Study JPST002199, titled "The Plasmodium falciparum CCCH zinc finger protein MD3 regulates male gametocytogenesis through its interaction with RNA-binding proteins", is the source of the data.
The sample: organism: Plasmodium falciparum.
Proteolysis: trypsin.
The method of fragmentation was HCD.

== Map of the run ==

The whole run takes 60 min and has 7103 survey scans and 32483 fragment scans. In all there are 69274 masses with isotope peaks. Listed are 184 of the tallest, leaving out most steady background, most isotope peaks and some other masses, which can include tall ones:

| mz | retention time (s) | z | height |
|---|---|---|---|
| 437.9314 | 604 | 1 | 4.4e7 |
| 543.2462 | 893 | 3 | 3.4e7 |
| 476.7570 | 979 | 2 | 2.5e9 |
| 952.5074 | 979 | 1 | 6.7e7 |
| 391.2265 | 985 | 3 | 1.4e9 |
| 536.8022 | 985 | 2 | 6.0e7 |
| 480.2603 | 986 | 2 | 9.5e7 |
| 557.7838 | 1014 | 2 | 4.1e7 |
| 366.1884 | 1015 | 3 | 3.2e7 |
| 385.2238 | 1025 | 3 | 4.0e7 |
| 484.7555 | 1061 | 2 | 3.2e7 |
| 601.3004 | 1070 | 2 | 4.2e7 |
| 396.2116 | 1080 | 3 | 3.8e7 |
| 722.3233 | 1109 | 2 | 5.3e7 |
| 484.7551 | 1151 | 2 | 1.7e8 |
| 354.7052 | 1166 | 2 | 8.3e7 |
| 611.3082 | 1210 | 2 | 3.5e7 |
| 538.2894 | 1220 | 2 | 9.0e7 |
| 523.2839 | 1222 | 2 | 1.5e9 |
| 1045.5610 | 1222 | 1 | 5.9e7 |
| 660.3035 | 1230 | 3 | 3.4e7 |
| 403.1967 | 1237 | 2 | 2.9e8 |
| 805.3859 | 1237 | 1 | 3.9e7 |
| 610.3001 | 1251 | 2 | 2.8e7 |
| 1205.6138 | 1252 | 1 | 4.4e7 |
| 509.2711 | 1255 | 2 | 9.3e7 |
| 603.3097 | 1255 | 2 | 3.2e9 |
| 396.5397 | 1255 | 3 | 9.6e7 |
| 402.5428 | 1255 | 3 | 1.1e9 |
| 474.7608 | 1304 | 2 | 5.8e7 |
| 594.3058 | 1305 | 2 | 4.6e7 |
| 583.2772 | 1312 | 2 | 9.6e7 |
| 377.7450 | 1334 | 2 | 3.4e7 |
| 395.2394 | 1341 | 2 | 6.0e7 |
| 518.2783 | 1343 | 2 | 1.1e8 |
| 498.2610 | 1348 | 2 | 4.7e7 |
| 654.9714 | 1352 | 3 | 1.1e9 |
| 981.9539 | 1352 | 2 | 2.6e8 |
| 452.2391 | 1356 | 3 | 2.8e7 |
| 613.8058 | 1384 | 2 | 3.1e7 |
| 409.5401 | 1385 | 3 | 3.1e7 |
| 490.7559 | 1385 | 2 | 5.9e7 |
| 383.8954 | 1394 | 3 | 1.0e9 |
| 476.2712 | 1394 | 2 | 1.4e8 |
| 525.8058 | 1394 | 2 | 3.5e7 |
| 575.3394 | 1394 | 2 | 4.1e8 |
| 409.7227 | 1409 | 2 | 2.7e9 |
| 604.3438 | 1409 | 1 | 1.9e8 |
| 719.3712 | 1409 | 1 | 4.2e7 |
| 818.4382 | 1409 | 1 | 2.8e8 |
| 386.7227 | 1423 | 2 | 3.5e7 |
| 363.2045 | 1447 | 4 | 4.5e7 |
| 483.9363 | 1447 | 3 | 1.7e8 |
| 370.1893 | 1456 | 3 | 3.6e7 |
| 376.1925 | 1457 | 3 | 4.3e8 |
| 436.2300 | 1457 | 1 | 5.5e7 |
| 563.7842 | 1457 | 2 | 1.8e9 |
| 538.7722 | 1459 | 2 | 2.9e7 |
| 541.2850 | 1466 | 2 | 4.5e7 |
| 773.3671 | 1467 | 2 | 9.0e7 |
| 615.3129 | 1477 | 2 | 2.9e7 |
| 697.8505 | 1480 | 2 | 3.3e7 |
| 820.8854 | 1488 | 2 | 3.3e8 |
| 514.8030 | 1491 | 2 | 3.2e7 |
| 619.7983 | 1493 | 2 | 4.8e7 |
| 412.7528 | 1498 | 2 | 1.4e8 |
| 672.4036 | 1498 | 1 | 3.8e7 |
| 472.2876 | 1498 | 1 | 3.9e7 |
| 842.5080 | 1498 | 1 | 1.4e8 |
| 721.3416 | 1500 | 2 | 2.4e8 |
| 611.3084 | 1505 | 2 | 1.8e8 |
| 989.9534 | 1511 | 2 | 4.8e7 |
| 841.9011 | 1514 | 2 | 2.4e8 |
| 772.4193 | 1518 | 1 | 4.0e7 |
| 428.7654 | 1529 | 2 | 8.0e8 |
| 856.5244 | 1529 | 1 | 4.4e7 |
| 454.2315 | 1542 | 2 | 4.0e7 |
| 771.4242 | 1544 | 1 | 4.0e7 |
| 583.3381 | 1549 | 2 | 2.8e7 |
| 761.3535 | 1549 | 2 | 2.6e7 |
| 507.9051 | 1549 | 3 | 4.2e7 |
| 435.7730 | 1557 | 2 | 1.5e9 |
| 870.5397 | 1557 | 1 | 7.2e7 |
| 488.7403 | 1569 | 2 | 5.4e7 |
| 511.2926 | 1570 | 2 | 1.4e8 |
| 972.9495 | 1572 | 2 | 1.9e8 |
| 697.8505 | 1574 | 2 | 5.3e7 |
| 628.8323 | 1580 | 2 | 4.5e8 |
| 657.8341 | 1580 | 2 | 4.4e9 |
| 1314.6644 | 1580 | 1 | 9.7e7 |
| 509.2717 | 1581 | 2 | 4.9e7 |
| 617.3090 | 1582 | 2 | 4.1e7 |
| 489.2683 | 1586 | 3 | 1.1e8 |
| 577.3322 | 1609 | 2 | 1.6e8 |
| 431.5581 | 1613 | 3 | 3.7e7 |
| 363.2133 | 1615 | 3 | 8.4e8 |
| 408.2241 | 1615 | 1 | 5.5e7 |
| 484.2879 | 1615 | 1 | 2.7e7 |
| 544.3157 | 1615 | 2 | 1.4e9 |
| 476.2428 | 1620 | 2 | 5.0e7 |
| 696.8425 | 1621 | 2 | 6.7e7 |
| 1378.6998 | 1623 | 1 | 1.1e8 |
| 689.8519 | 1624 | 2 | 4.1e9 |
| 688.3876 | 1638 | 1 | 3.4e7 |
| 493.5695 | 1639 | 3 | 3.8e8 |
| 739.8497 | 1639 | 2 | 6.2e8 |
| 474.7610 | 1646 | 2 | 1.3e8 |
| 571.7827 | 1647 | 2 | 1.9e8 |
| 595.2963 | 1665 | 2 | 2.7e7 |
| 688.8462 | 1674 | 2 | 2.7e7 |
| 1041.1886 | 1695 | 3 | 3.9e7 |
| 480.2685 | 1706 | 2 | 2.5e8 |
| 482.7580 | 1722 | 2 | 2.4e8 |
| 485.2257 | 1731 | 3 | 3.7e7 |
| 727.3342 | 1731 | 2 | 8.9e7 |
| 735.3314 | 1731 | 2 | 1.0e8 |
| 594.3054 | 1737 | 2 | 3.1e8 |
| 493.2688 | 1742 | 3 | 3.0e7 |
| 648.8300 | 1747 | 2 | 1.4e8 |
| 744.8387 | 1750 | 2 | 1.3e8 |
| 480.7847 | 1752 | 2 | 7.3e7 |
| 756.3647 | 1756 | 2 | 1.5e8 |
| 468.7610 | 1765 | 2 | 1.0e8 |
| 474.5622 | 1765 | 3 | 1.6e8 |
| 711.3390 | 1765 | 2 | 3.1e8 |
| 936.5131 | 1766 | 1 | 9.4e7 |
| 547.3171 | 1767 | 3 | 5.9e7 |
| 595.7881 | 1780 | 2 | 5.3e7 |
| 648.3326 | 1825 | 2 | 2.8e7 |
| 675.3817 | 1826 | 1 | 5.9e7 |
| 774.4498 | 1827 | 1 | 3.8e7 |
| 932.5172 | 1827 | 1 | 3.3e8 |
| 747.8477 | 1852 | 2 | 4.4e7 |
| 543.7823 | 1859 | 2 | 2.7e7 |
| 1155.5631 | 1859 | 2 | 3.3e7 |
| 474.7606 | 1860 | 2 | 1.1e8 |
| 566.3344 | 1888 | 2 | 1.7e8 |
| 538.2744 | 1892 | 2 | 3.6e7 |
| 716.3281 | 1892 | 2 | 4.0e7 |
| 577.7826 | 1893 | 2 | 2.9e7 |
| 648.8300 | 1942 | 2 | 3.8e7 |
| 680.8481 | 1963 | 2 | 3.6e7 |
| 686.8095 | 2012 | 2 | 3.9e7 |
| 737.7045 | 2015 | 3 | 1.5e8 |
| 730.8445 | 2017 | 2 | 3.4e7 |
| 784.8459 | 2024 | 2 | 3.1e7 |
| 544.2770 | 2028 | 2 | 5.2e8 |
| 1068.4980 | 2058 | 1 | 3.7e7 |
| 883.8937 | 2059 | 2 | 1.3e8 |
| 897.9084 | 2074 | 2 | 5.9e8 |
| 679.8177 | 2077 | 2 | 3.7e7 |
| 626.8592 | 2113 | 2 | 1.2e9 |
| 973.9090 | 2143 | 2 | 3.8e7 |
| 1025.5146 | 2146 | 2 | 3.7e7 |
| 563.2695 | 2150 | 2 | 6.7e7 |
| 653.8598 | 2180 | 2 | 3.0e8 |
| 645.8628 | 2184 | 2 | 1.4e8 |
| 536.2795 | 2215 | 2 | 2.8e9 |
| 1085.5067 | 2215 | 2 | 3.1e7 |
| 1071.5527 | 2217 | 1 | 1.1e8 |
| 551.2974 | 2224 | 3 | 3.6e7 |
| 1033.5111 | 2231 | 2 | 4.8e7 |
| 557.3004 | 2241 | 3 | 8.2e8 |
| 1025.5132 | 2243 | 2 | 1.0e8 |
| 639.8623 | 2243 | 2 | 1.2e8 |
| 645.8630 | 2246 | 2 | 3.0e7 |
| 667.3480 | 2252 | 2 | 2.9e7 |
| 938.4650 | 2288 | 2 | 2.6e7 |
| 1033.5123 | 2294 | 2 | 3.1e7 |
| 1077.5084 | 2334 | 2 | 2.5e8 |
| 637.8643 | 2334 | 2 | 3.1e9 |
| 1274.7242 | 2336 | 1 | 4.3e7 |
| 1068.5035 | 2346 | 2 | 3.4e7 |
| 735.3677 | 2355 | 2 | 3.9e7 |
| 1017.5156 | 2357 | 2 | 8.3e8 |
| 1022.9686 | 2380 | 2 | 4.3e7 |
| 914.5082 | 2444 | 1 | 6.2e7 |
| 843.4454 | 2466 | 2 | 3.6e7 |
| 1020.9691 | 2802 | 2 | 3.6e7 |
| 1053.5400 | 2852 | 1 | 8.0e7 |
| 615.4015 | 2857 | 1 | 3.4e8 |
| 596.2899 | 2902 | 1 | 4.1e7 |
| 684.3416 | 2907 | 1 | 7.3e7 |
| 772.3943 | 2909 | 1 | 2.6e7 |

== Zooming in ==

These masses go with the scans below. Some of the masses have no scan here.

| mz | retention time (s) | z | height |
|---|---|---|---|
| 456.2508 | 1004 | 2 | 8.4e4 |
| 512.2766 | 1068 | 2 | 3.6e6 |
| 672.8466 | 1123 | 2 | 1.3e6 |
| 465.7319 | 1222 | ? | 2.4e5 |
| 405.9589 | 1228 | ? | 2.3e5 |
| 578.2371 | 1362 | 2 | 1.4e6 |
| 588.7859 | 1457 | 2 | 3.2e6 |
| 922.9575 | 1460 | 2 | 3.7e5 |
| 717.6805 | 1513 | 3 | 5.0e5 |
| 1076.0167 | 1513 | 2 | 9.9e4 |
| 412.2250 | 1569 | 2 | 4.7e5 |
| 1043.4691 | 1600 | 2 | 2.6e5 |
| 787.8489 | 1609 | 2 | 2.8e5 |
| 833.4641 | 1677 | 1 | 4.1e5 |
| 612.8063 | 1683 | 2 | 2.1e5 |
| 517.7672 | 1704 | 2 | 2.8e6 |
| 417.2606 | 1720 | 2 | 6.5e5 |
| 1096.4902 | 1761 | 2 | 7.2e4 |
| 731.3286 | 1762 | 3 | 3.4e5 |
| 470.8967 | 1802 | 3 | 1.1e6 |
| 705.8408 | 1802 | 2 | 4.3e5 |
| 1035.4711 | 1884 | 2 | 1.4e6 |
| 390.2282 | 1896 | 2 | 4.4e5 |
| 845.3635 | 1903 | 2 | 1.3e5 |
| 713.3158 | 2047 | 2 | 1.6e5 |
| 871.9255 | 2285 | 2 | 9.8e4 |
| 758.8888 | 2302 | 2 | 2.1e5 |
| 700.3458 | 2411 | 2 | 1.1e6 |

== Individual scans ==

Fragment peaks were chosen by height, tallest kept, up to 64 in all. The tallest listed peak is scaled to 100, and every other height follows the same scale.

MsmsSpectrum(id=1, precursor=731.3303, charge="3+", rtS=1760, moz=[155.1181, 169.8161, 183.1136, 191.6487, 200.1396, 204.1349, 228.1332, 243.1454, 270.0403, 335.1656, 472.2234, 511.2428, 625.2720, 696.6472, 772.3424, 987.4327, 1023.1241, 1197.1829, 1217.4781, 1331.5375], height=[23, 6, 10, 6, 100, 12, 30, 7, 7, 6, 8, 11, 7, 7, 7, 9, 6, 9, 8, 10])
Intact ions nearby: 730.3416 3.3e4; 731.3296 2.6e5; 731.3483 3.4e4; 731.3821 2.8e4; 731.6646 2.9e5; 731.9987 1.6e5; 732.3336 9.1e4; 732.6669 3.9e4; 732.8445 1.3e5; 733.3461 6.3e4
Identified fragments: 200.1396 a2; 204.1349 y2; 228.1332 b2; 243.1454 internal NK; 511.2428 y4; 625.2720 y5; 772.3424 y6; 987.4327 y8; 1217.4781 y10; 1331.5375 y11
Top hit: NILYDNKNDDTNFNC(cam)FGK
Reliability: 90%

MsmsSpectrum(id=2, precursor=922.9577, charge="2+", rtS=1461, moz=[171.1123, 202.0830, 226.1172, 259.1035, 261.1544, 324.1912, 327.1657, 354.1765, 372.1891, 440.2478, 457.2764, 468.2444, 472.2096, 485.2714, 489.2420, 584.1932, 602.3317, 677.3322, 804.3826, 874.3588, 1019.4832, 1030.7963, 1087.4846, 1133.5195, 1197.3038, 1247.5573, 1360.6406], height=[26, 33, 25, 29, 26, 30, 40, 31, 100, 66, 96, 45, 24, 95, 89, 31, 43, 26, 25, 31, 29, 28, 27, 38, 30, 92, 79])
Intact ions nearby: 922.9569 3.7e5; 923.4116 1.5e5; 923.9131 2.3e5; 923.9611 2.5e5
Identified fragments: 171.1123 b2; 202.0830 internal SN; 259.1035 internal GSN; 261.1544 y2; 354.1765 b4-H2O; 372.1891 b4; 457.2764 a5; 468.2444 b5-NH3; 472.2096 y4-NH3; 485.2714 b5; 489.2420 y4; 602.3317 y5; 804.3826 y7; 1019.4832 y9; 1133.5195 y10; 1247.5573 y11; 1360.6406 y12
Top hit: LGSNIINNTNSDINNNK
Reliability: 99%

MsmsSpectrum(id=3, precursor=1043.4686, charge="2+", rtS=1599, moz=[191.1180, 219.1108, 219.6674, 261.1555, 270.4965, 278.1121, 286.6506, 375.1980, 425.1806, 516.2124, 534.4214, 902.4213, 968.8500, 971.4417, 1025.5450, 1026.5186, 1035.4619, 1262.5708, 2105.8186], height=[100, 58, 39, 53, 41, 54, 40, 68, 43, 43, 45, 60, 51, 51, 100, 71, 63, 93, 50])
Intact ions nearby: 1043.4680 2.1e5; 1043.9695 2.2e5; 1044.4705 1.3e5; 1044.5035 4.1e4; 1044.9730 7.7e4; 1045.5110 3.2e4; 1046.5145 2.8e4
Identified fragments: 191.1180 a2; 219.1108 b2; 261.1555 y2; 375.1980 y3; 425.1806 internal FYN; 1035.4619 y9; 1262.5708 y11
Top hit: AFYNNDVNIDNM(ox)GNINNK
Reliability: 90%

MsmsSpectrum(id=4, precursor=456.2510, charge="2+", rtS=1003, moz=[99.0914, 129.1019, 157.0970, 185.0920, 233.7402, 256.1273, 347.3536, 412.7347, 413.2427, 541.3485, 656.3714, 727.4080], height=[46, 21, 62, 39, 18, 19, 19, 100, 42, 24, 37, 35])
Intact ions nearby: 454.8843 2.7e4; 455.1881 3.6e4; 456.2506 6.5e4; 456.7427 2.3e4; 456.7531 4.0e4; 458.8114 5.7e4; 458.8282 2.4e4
Identified fragments: 157.0970 a2; 185.0920 b2; 256.1273 b3; 412.7347 y8++; 656.3714 y6; 727.4080 y7
Top hit: SPAAPEALR
Reliability: 90%

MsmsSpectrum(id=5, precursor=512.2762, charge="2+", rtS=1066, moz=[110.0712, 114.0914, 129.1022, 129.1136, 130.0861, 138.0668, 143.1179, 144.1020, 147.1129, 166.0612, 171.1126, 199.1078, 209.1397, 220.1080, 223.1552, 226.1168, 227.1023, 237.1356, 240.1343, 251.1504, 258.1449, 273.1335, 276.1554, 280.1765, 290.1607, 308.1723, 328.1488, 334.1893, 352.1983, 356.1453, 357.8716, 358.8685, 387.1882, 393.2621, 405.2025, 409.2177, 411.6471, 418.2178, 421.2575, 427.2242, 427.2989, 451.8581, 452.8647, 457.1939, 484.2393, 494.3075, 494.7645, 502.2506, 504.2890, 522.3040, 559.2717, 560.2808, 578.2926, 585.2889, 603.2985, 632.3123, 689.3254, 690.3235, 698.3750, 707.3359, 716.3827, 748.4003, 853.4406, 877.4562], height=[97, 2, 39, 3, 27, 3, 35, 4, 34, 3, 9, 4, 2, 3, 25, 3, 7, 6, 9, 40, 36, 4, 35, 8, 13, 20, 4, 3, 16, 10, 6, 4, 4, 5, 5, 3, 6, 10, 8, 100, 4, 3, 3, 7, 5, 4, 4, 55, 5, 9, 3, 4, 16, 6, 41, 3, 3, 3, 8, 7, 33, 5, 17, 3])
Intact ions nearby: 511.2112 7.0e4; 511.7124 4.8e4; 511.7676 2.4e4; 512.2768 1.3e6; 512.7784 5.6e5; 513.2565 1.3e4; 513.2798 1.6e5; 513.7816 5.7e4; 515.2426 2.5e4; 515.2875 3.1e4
Identified fragments: 110.0712 imm. H; 129.1022 y1-H2O; 130.0861 y1-NH3; 147.1129 y1; 199.1078 internal PE-CO; 223.1552 a2; 227.1023 internal PE; 251.1504 b2; 258.1449 y2-H2O; 276.1554 y2; 280.1765 a3; 290.1607 b3-H2O; 308.1723 b3; 356.1453 internal PEE; 387.1882 y3-H2O; 405.2025 y3; 409.2177 b4; 484.2393 y4-H2O; 494.3075 a5; 502.2506 y4; 504.2890 b5-H2O; 522.3040 b5; 698.3750 y6-H2O; 716.3827 y6; 748.4003 b7
Top hit: IHGTLPEEK
Reliability: 99%

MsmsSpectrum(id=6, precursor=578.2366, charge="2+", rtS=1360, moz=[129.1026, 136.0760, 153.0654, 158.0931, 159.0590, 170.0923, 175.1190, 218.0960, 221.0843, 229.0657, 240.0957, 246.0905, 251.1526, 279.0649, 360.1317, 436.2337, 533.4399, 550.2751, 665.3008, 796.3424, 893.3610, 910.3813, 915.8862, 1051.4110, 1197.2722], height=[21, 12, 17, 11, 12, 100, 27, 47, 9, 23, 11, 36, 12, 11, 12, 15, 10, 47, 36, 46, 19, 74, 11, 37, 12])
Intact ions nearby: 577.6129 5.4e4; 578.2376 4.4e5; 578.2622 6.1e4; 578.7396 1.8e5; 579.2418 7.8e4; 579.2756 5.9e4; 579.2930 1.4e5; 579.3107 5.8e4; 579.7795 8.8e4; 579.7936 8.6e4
Identified fragments: 158.0931 y1-NH3; 175.1190 y1; 218.0960 a2; 229.0657 b2-NH3; 246.0905 b2; 360.1317 b3; 436.2337 y3; 550.2751 y4; 665.3008 y5; 796.3424 y6; 893.3610 y7-NH3; 910.3813 y7
Top hit: NMNMDNFNR
Reliability: 99%

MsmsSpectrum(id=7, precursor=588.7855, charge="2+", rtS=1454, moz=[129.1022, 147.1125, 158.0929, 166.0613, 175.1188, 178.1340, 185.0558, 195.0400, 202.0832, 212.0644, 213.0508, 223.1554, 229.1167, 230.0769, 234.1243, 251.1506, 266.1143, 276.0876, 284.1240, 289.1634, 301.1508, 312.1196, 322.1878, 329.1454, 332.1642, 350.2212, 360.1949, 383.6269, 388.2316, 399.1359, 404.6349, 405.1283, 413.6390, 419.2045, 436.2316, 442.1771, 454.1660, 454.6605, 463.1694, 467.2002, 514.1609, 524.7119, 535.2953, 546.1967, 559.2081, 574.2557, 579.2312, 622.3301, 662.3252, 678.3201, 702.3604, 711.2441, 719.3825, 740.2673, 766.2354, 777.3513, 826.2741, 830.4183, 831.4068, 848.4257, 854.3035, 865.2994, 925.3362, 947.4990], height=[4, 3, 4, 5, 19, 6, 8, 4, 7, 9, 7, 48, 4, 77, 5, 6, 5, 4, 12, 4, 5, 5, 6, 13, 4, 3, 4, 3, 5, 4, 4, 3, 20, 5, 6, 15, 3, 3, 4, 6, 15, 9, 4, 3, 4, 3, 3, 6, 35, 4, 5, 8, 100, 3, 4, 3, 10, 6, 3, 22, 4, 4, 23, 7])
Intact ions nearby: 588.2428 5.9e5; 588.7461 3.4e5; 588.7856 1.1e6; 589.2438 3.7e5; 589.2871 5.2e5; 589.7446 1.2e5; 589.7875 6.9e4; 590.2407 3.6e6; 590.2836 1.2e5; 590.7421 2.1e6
Identified fragments: 158.0929 y1-NH3; 175.1188 y1; 202.0832 a2; 212.0644 b2-H2O; 213.0508 b2-NH3; 229.1167 internal VE; 230.0769 b2; 289.1634 y2; 301.1508 a3; 312.1196 b3-NH3; 329.1454 b3; 360.1949 y6++; 388.2316 y3; 535.2953 y4; 622.3301 y5; 702.3604 y6-NH3; 719.3825 y6; 830.4183 y7-H2O; 831.4068 y7-NH3; 848.4257 y7; 947.4990 y8
Top hit: DNVEPSFVNR
Reliability: 99%

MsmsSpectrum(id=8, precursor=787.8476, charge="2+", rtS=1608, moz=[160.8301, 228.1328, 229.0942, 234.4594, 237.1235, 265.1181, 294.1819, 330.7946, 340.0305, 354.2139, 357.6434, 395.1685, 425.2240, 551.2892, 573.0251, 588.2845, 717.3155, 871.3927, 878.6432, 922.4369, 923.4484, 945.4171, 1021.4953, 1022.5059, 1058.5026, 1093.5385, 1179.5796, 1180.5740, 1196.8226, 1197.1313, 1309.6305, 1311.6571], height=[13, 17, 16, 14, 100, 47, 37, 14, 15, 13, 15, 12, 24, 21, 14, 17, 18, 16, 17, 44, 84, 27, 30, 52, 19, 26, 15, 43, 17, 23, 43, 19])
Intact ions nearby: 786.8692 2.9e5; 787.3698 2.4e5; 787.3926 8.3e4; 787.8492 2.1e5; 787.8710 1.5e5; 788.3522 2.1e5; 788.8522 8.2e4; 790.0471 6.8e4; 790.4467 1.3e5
Identified fragments: 294.1819 y2; 425.2240 y3; 588.2845 y4; 945.4171 y7; 1058.5026 y8
Top hit: SSNNNLNNEYMFK
Reliability: 99%

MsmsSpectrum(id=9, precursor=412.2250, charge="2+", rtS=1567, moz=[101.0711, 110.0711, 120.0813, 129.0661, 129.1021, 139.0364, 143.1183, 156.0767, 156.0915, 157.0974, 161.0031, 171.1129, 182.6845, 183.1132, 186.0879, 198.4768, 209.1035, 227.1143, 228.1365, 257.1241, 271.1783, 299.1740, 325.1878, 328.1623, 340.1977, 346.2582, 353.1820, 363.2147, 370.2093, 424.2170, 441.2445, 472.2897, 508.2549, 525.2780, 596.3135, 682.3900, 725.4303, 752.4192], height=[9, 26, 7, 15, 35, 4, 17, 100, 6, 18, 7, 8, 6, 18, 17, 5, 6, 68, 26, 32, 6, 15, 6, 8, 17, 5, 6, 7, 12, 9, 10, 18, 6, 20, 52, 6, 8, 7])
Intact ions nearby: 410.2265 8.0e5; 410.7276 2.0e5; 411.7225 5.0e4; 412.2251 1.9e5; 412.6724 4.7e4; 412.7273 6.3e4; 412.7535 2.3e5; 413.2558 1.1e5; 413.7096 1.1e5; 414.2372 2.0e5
Identified fragments: no assignments
Top hit: not identified

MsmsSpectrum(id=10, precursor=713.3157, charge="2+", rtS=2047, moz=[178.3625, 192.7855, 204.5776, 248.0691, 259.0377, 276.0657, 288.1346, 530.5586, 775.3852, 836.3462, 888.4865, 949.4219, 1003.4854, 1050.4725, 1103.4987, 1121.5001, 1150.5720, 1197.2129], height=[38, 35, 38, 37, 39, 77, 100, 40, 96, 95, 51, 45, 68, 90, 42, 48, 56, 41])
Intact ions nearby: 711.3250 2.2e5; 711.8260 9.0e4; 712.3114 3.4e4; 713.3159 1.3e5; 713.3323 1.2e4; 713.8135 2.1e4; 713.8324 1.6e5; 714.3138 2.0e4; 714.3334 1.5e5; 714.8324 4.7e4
Identified fragments: 248.0691 a2; 276.0657 b2; 775.3852 y6; 888.4865 y7; 1003.4854 y8; 1150.5720 y9
Top hit: DC(cam)FDILNNQMR
Reliability: 90%

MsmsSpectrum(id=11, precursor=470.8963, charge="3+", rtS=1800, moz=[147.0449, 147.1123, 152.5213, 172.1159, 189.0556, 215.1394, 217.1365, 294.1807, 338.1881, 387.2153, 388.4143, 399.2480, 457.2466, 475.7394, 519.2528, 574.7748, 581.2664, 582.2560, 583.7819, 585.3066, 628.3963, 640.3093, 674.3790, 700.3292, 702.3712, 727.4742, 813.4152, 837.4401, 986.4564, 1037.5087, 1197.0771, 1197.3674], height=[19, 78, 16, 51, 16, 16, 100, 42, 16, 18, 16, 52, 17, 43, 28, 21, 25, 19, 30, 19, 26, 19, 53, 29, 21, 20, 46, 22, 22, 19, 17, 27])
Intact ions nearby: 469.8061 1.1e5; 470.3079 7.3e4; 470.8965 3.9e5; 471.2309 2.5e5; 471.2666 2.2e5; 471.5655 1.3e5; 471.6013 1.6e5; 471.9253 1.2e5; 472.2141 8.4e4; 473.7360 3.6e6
Identified fragments: 147.1123 y1; 217.1365 a2; 294.1807 y2; 457.2466 y3; 475.7394 y7++; 519.2528 y8++; 574.7748 y9-H2O++; 583.7819 y9++; 585.3066 y4; 640.3093 y10++; 700.3292 y5; 813.4152 y6; 1037.5087 y8
Top hit: MLESHIDQYFK
Reliability: 99%

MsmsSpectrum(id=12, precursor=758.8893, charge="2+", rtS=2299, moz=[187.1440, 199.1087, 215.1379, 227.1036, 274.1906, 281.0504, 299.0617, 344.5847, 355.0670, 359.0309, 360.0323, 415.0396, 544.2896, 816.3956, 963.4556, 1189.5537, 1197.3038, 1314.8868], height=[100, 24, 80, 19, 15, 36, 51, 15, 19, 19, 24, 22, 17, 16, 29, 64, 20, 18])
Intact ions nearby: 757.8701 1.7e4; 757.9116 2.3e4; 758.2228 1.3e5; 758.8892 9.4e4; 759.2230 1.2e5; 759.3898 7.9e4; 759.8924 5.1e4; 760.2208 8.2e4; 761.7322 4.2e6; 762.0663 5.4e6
Identified fragments: 187.1440 a2; 199.1087 internal PE-CO; 215.1379 b2; 227.1036 internal PE; 816.3956 y7; 963.4556 y8; 1189.5537 y10
Top hit: TIIPEFSNAYSFK
Reliability: 90%

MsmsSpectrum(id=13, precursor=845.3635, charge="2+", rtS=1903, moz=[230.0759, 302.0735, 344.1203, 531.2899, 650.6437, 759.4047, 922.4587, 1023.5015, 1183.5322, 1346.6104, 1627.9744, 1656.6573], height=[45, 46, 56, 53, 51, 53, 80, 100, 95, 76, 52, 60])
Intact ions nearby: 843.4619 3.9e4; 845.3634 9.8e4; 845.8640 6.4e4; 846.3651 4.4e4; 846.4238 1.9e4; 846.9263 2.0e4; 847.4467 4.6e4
Identified fragments: 230.0759 b2; 344.1203 b3; 531.2899 y4; 759.4047 y6; 922.4587 y7; 1023.5015 y8; 1183.5322 y9; 1346.6104 y10
Top hit: DNNYC(cam)TYLDEINR
Reliability: 99%

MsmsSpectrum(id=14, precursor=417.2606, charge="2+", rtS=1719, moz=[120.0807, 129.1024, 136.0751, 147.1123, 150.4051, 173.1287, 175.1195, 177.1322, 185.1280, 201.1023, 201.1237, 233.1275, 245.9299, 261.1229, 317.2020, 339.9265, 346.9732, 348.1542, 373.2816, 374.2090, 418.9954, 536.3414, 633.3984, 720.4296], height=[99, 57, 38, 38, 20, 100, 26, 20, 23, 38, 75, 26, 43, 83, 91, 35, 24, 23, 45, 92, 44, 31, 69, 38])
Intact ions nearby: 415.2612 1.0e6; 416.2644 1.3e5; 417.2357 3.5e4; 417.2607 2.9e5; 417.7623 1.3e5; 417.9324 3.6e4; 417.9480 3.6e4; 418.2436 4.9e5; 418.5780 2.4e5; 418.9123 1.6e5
Identified fragments: 129.1024 y1-H2O; 136.0751 imm. Y; 147.1123 y1; 173.1287 a2; 201.1237 b2; 233.1275 internal PY-CO; 261.1229 internal PY; 317.2020 y5++; 348.1542 internal SPY; 373.2816 y3; 374.2090 internal PYL; 536.3414 y4; 633.3984 y5; 720.4296 y6
Top hit: ISPYLIK
Reliability: 98%

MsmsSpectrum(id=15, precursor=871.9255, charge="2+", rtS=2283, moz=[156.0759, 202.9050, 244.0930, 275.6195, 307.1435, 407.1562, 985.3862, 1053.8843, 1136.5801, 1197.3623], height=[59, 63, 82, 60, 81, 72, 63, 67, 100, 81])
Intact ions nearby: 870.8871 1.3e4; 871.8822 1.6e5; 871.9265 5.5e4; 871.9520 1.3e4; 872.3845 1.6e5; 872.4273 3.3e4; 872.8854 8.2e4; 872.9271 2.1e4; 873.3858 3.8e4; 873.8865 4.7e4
Identified fragments: 244.0930 b2; 307.1435 y2; 407.1562 b3; 1136.5801 y10
Top hit: ENYLSPISFTGNIC(cam)K
Reliability: 90%

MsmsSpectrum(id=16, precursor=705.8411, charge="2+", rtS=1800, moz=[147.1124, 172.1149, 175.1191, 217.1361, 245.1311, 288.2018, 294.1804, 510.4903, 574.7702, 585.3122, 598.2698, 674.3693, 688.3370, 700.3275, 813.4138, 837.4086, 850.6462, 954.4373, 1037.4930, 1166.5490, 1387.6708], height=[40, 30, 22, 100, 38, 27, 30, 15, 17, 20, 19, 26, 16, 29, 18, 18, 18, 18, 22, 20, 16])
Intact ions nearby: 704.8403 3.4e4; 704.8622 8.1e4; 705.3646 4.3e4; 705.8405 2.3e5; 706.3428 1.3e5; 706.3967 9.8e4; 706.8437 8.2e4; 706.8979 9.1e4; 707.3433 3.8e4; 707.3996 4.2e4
The same neutral mass as scan 11, in a different charge state and at about the same time. Shared peaks include scan 11's y1, y2, y5, y6 and y8.
Identified fragments: 147.1124 y1; 217.1361 a2; 245.1311 b2; 294.1804 y2; 574.7702 y9-H2O++; 598.2698 b5; 700.3275 y5; 813.4138 y6; 954.4373 b8; 1037.4930 y8; 1166.5490 y9
Top hit: MLESHIDQYFK
Reliability: 99%

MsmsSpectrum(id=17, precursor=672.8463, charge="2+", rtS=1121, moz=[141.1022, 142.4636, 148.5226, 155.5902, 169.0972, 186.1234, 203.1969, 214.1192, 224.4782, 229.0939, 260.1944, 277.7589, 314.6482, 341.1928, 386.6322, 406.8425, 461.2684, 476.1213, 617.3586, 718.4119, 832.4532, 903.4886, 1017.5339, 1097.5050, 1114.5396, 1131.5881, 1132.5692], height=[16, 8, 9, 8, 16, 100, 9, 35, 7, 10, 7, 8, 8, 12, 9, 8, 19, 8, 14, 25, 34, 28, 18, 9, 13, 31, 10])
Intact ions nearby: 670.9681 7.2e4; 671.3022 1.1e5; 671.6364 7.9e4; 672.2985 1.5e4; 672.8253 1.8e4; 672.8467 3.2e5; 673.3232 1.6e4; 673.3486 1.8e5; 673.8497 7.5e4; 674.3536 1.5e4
Identified fragments: 186.1234 a2; 214.1192 b2; 229.0939 internal NN; 260.1944 y2; 461.2684 y4; 617.3586 y6; 718.4119 y7; 832.4532 y8; 903.4886 y9; 1017.5339 y10; 1114.5396 y11-NH3; 1131.5881 y11
Top hit: NVNNANTGVNSLK
Reliability: 99%

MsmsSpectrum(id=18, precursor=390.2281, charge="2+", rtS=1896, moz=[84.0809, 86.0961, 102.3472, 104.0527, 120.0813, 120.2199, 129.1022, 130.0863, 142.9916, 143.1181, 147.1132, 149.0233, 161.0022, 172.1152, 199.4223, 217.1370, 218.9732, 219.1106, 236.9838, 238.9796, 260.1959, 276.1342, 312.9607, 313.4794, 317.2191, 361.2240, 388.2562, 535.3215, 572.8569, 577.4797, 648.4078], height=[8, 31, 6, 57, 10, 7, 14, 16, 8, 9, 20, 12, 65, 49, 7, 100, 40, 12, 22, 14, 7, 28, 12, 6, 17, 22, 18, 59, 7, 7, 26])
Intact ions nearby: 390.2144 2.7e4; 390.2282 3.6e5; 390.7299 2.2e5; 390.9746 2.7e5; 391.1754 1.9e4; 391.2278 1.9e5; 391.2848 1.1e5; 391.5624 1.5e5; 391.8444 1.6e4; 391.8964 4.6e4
Identified fragments: 84.0809 imm. K-NH3; 86.0961 imm. L/I; 104.0527 imm. M; 120.0813 imm. F; 129.1022 y1-H2O; 130.0863 y1-NH3; 147.1132 y1; 217.1370 a2; 260.1959 y2; 276.1342 internal FAG; 317.2191 y3; 388.2562 y4; 535.3215 y5; 648.4078 y6
Top hit: MIFAGIK
Reliability: 90%
Alternative assignments: MIFAGLK (prob. 5%)
The sequence fits with Ile and with Leu.

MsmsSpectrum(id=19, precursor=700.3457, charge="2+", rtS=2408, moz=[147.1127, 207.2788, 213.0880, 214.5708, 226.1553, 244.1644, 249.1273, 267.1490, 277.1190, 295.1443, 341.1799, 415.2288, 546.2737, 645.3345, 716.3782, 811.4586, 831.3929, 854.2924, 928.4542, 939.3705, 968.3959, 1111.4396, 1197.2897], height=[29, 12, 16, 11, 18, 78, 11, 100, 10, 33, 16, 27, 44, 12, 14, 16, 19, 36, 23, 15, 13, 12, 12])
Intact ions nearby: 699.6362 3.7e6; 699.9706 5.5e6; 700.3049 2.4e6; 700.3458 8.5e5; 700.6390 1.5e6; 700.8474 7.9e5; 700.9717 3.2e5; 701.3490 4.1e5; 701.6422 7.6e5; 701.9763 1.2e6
Identified fragments: no assignments
Top hit: unassigned

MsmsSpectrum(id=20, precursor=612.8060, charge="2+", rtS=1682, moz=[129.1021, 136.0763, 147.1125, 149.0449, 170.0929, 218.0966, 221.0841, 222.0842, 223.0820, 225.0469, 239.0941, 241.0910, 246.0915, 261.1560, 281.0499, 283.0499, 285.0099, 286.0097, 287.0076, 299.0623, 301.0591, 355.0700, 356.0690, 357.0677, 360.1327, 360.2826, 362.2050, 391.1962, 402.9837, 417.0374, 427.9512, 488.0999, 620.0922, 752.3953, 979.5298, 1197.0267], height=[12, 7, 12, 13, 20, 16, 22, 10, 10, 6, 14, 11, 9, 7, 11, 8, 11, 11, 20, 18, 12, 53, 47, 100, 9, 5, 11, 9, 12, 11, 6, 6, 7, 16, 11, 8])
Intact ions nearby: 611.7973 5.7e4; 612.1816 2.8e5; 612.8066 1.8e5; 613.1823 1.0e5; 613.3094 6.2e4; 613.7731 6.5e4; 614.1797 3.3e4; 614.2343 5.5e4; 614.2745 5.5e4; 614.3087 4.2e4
Identified fragments: 129.1021 y1-H2O; 136.0763 imm. Y; 147.1125 y1; 218.0966 a2; 246.0915 b2; 261.1560 y2; 360.1327 b3; 362.2050 y3; 752.3953 y6; 979.5298 y8
Top hit: NMNIYNITNK
Reliability: 99%

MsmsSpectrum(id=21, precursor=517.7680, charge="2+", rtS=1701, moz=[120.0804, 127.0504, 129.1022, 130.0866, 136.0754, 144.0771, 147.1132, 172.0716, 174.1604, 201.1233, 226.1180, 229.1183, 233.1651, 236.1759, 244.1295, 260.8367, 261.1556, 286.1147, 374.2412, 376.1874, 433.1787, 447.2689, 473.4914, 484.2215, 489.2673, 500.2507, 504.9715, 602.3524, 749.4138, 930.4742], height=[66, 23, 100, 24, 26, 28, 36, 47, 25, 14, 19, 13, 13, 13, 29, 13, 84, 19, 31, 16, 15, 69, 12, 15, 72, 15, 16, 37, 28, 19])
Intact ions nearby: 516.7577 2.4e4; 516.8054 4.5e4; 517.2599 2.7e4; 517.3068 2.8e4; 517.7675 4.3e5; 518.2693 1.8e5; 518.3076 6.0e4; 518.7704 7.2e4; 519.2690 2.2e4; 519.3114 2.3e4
Identified fragments: 120.0804 imm. F; 129.1022 y1-H2O; 130.0866 y1-NH3; 144.0771 a2; 147.1132 y1; 172.0716 b2; 201.1233 internal LD-CO; 229.1183 internal LD; 244.1295 y2-NH3; 261.1556 y2; 286.1147 b3; 374.2412 y3; 376.1874 internal FLD; 433.1787 b4; 489.2673 y4; 602.3524 y5; 749.4138 y6
Top hit: NGNFLDINK
Reliability: 99%

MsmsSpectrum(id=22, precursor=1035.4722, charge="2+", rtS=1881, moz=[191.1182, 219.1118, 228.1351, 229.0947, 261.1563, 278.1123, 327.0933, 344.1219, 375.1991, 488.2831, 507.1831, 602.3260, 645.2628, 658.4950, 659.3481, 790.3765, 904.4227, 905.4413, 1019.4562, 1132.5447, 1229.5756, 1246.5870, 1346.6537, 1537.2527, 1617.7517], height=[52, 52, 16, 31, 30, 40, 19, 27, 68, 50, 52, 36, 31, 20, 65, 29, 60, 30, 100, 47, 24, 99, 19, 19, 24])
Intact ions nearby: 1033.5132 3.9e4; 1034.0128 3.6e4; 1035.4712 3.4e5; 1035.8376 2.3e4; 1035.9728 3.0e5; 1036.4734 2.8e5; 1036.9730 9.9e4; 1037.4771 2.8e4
Relative to scan 3, the neutral mass is about 15.99 Da lighter. Recurring here: that scan's b2, y2 and y3. Shifted by that mass: scan 3's y9 to 1019.4562, y11 to 1246.5870.
Identified fragments: 191.1182 a2; 219.1118 b2; 228.1351 internal NI; 229.0947 internal NN; 261.1563 y2; 278.1123 internal YN; 344.1219 internal NND; 375.1991 y3; 488.2831 y4; 507.1831 internal YNND; 602.3260 y5; 659.3481 y6; 904.4227 y8; 1019.4562 y9; 1132.5447 y10; 1246.5870 y11
Top hit: AFYNNDVNIDNMGNINNK
Reliability: 99%

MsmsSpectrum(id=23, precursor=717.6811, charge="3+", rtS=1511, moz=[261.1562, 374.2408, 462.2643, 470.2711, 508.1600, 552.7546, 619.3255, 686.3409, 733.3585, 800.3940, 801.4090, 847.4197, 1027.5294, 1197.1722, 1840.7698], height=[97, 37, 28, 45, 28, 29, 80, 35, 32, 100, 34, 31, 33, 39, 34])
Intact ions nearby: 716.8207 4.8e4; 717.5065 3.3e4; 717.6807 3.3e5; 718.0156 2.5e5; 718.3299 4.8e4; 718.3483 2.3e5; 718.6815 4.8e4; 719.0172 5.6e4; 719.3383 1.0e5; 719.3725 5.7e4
Identified fragments: 261.1562 y2; 374.2408 y3; 470.2711 b4; 619.3255 y5; 686.3409 b6; 733.3585 y6; 800.3940 b7; 847.4197 y7; 1027.5294 b9
Top hit: KNNITDNLNYNNNMNINK
Reliability: 99%

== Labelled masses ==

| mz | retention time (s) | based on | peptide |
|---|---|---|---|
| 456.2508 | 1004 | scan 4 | SPAAPEALR |
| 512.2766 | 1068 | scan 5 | IHGTLPEEK |
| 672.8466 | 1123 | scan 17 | NVNNANTGVNSLK |
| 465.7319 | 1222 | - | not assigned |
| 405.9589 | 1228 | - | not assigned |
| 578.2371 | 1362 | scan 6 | NMNMDNFNR |
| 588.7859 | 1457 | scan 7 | DNVEPSFVNR |
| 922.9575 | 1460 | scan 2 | LGSNIINNTNSDINNNK |
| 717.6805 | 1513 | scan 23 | KNNITDNLNYNNNMNINK |
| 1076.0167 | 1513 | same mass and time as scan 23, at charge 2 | KNNITDNLNYNNNMNINK |
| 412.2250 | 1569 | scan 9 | not assigned |
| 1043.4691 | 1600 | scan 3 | AFYNNDVNIDNM(ox)GNINNK |
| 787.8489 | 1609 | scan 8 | SSNNNLNNEYMFK |
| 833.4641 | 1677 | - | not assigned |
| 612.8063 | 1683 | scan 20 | NMNIYNITNK |
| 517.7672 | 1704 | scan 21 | NGNFLDINK |
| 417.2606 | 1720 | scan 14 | ISPYLIK |
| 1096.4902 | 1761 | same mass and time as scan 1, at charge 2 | NILYDNKNDDTNFNC(cam)FGK |
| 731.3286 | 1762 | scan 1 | NILYDNKNDDTNFNC(cam)FGK |
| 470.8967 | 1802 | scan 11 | MLESHIDQYFK |
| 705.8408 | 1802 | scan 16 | MLESHIDQYFK |
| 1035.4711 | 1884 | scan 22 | AFYNNDVNIDNMGNINNK |
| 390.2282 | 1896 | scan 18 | MIFAGIK |
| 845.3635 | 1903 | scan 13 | DNNYC(cam)TYLDEINR |
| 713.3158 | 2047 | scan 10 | DC(cam)FDILNNQMR |
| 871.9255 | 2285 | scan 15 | ENYLSPISFTGNIC(cam)K |
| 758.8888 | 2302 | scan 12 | TIIPEFSNAYSFK |
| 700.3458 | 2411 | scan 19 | not assigned |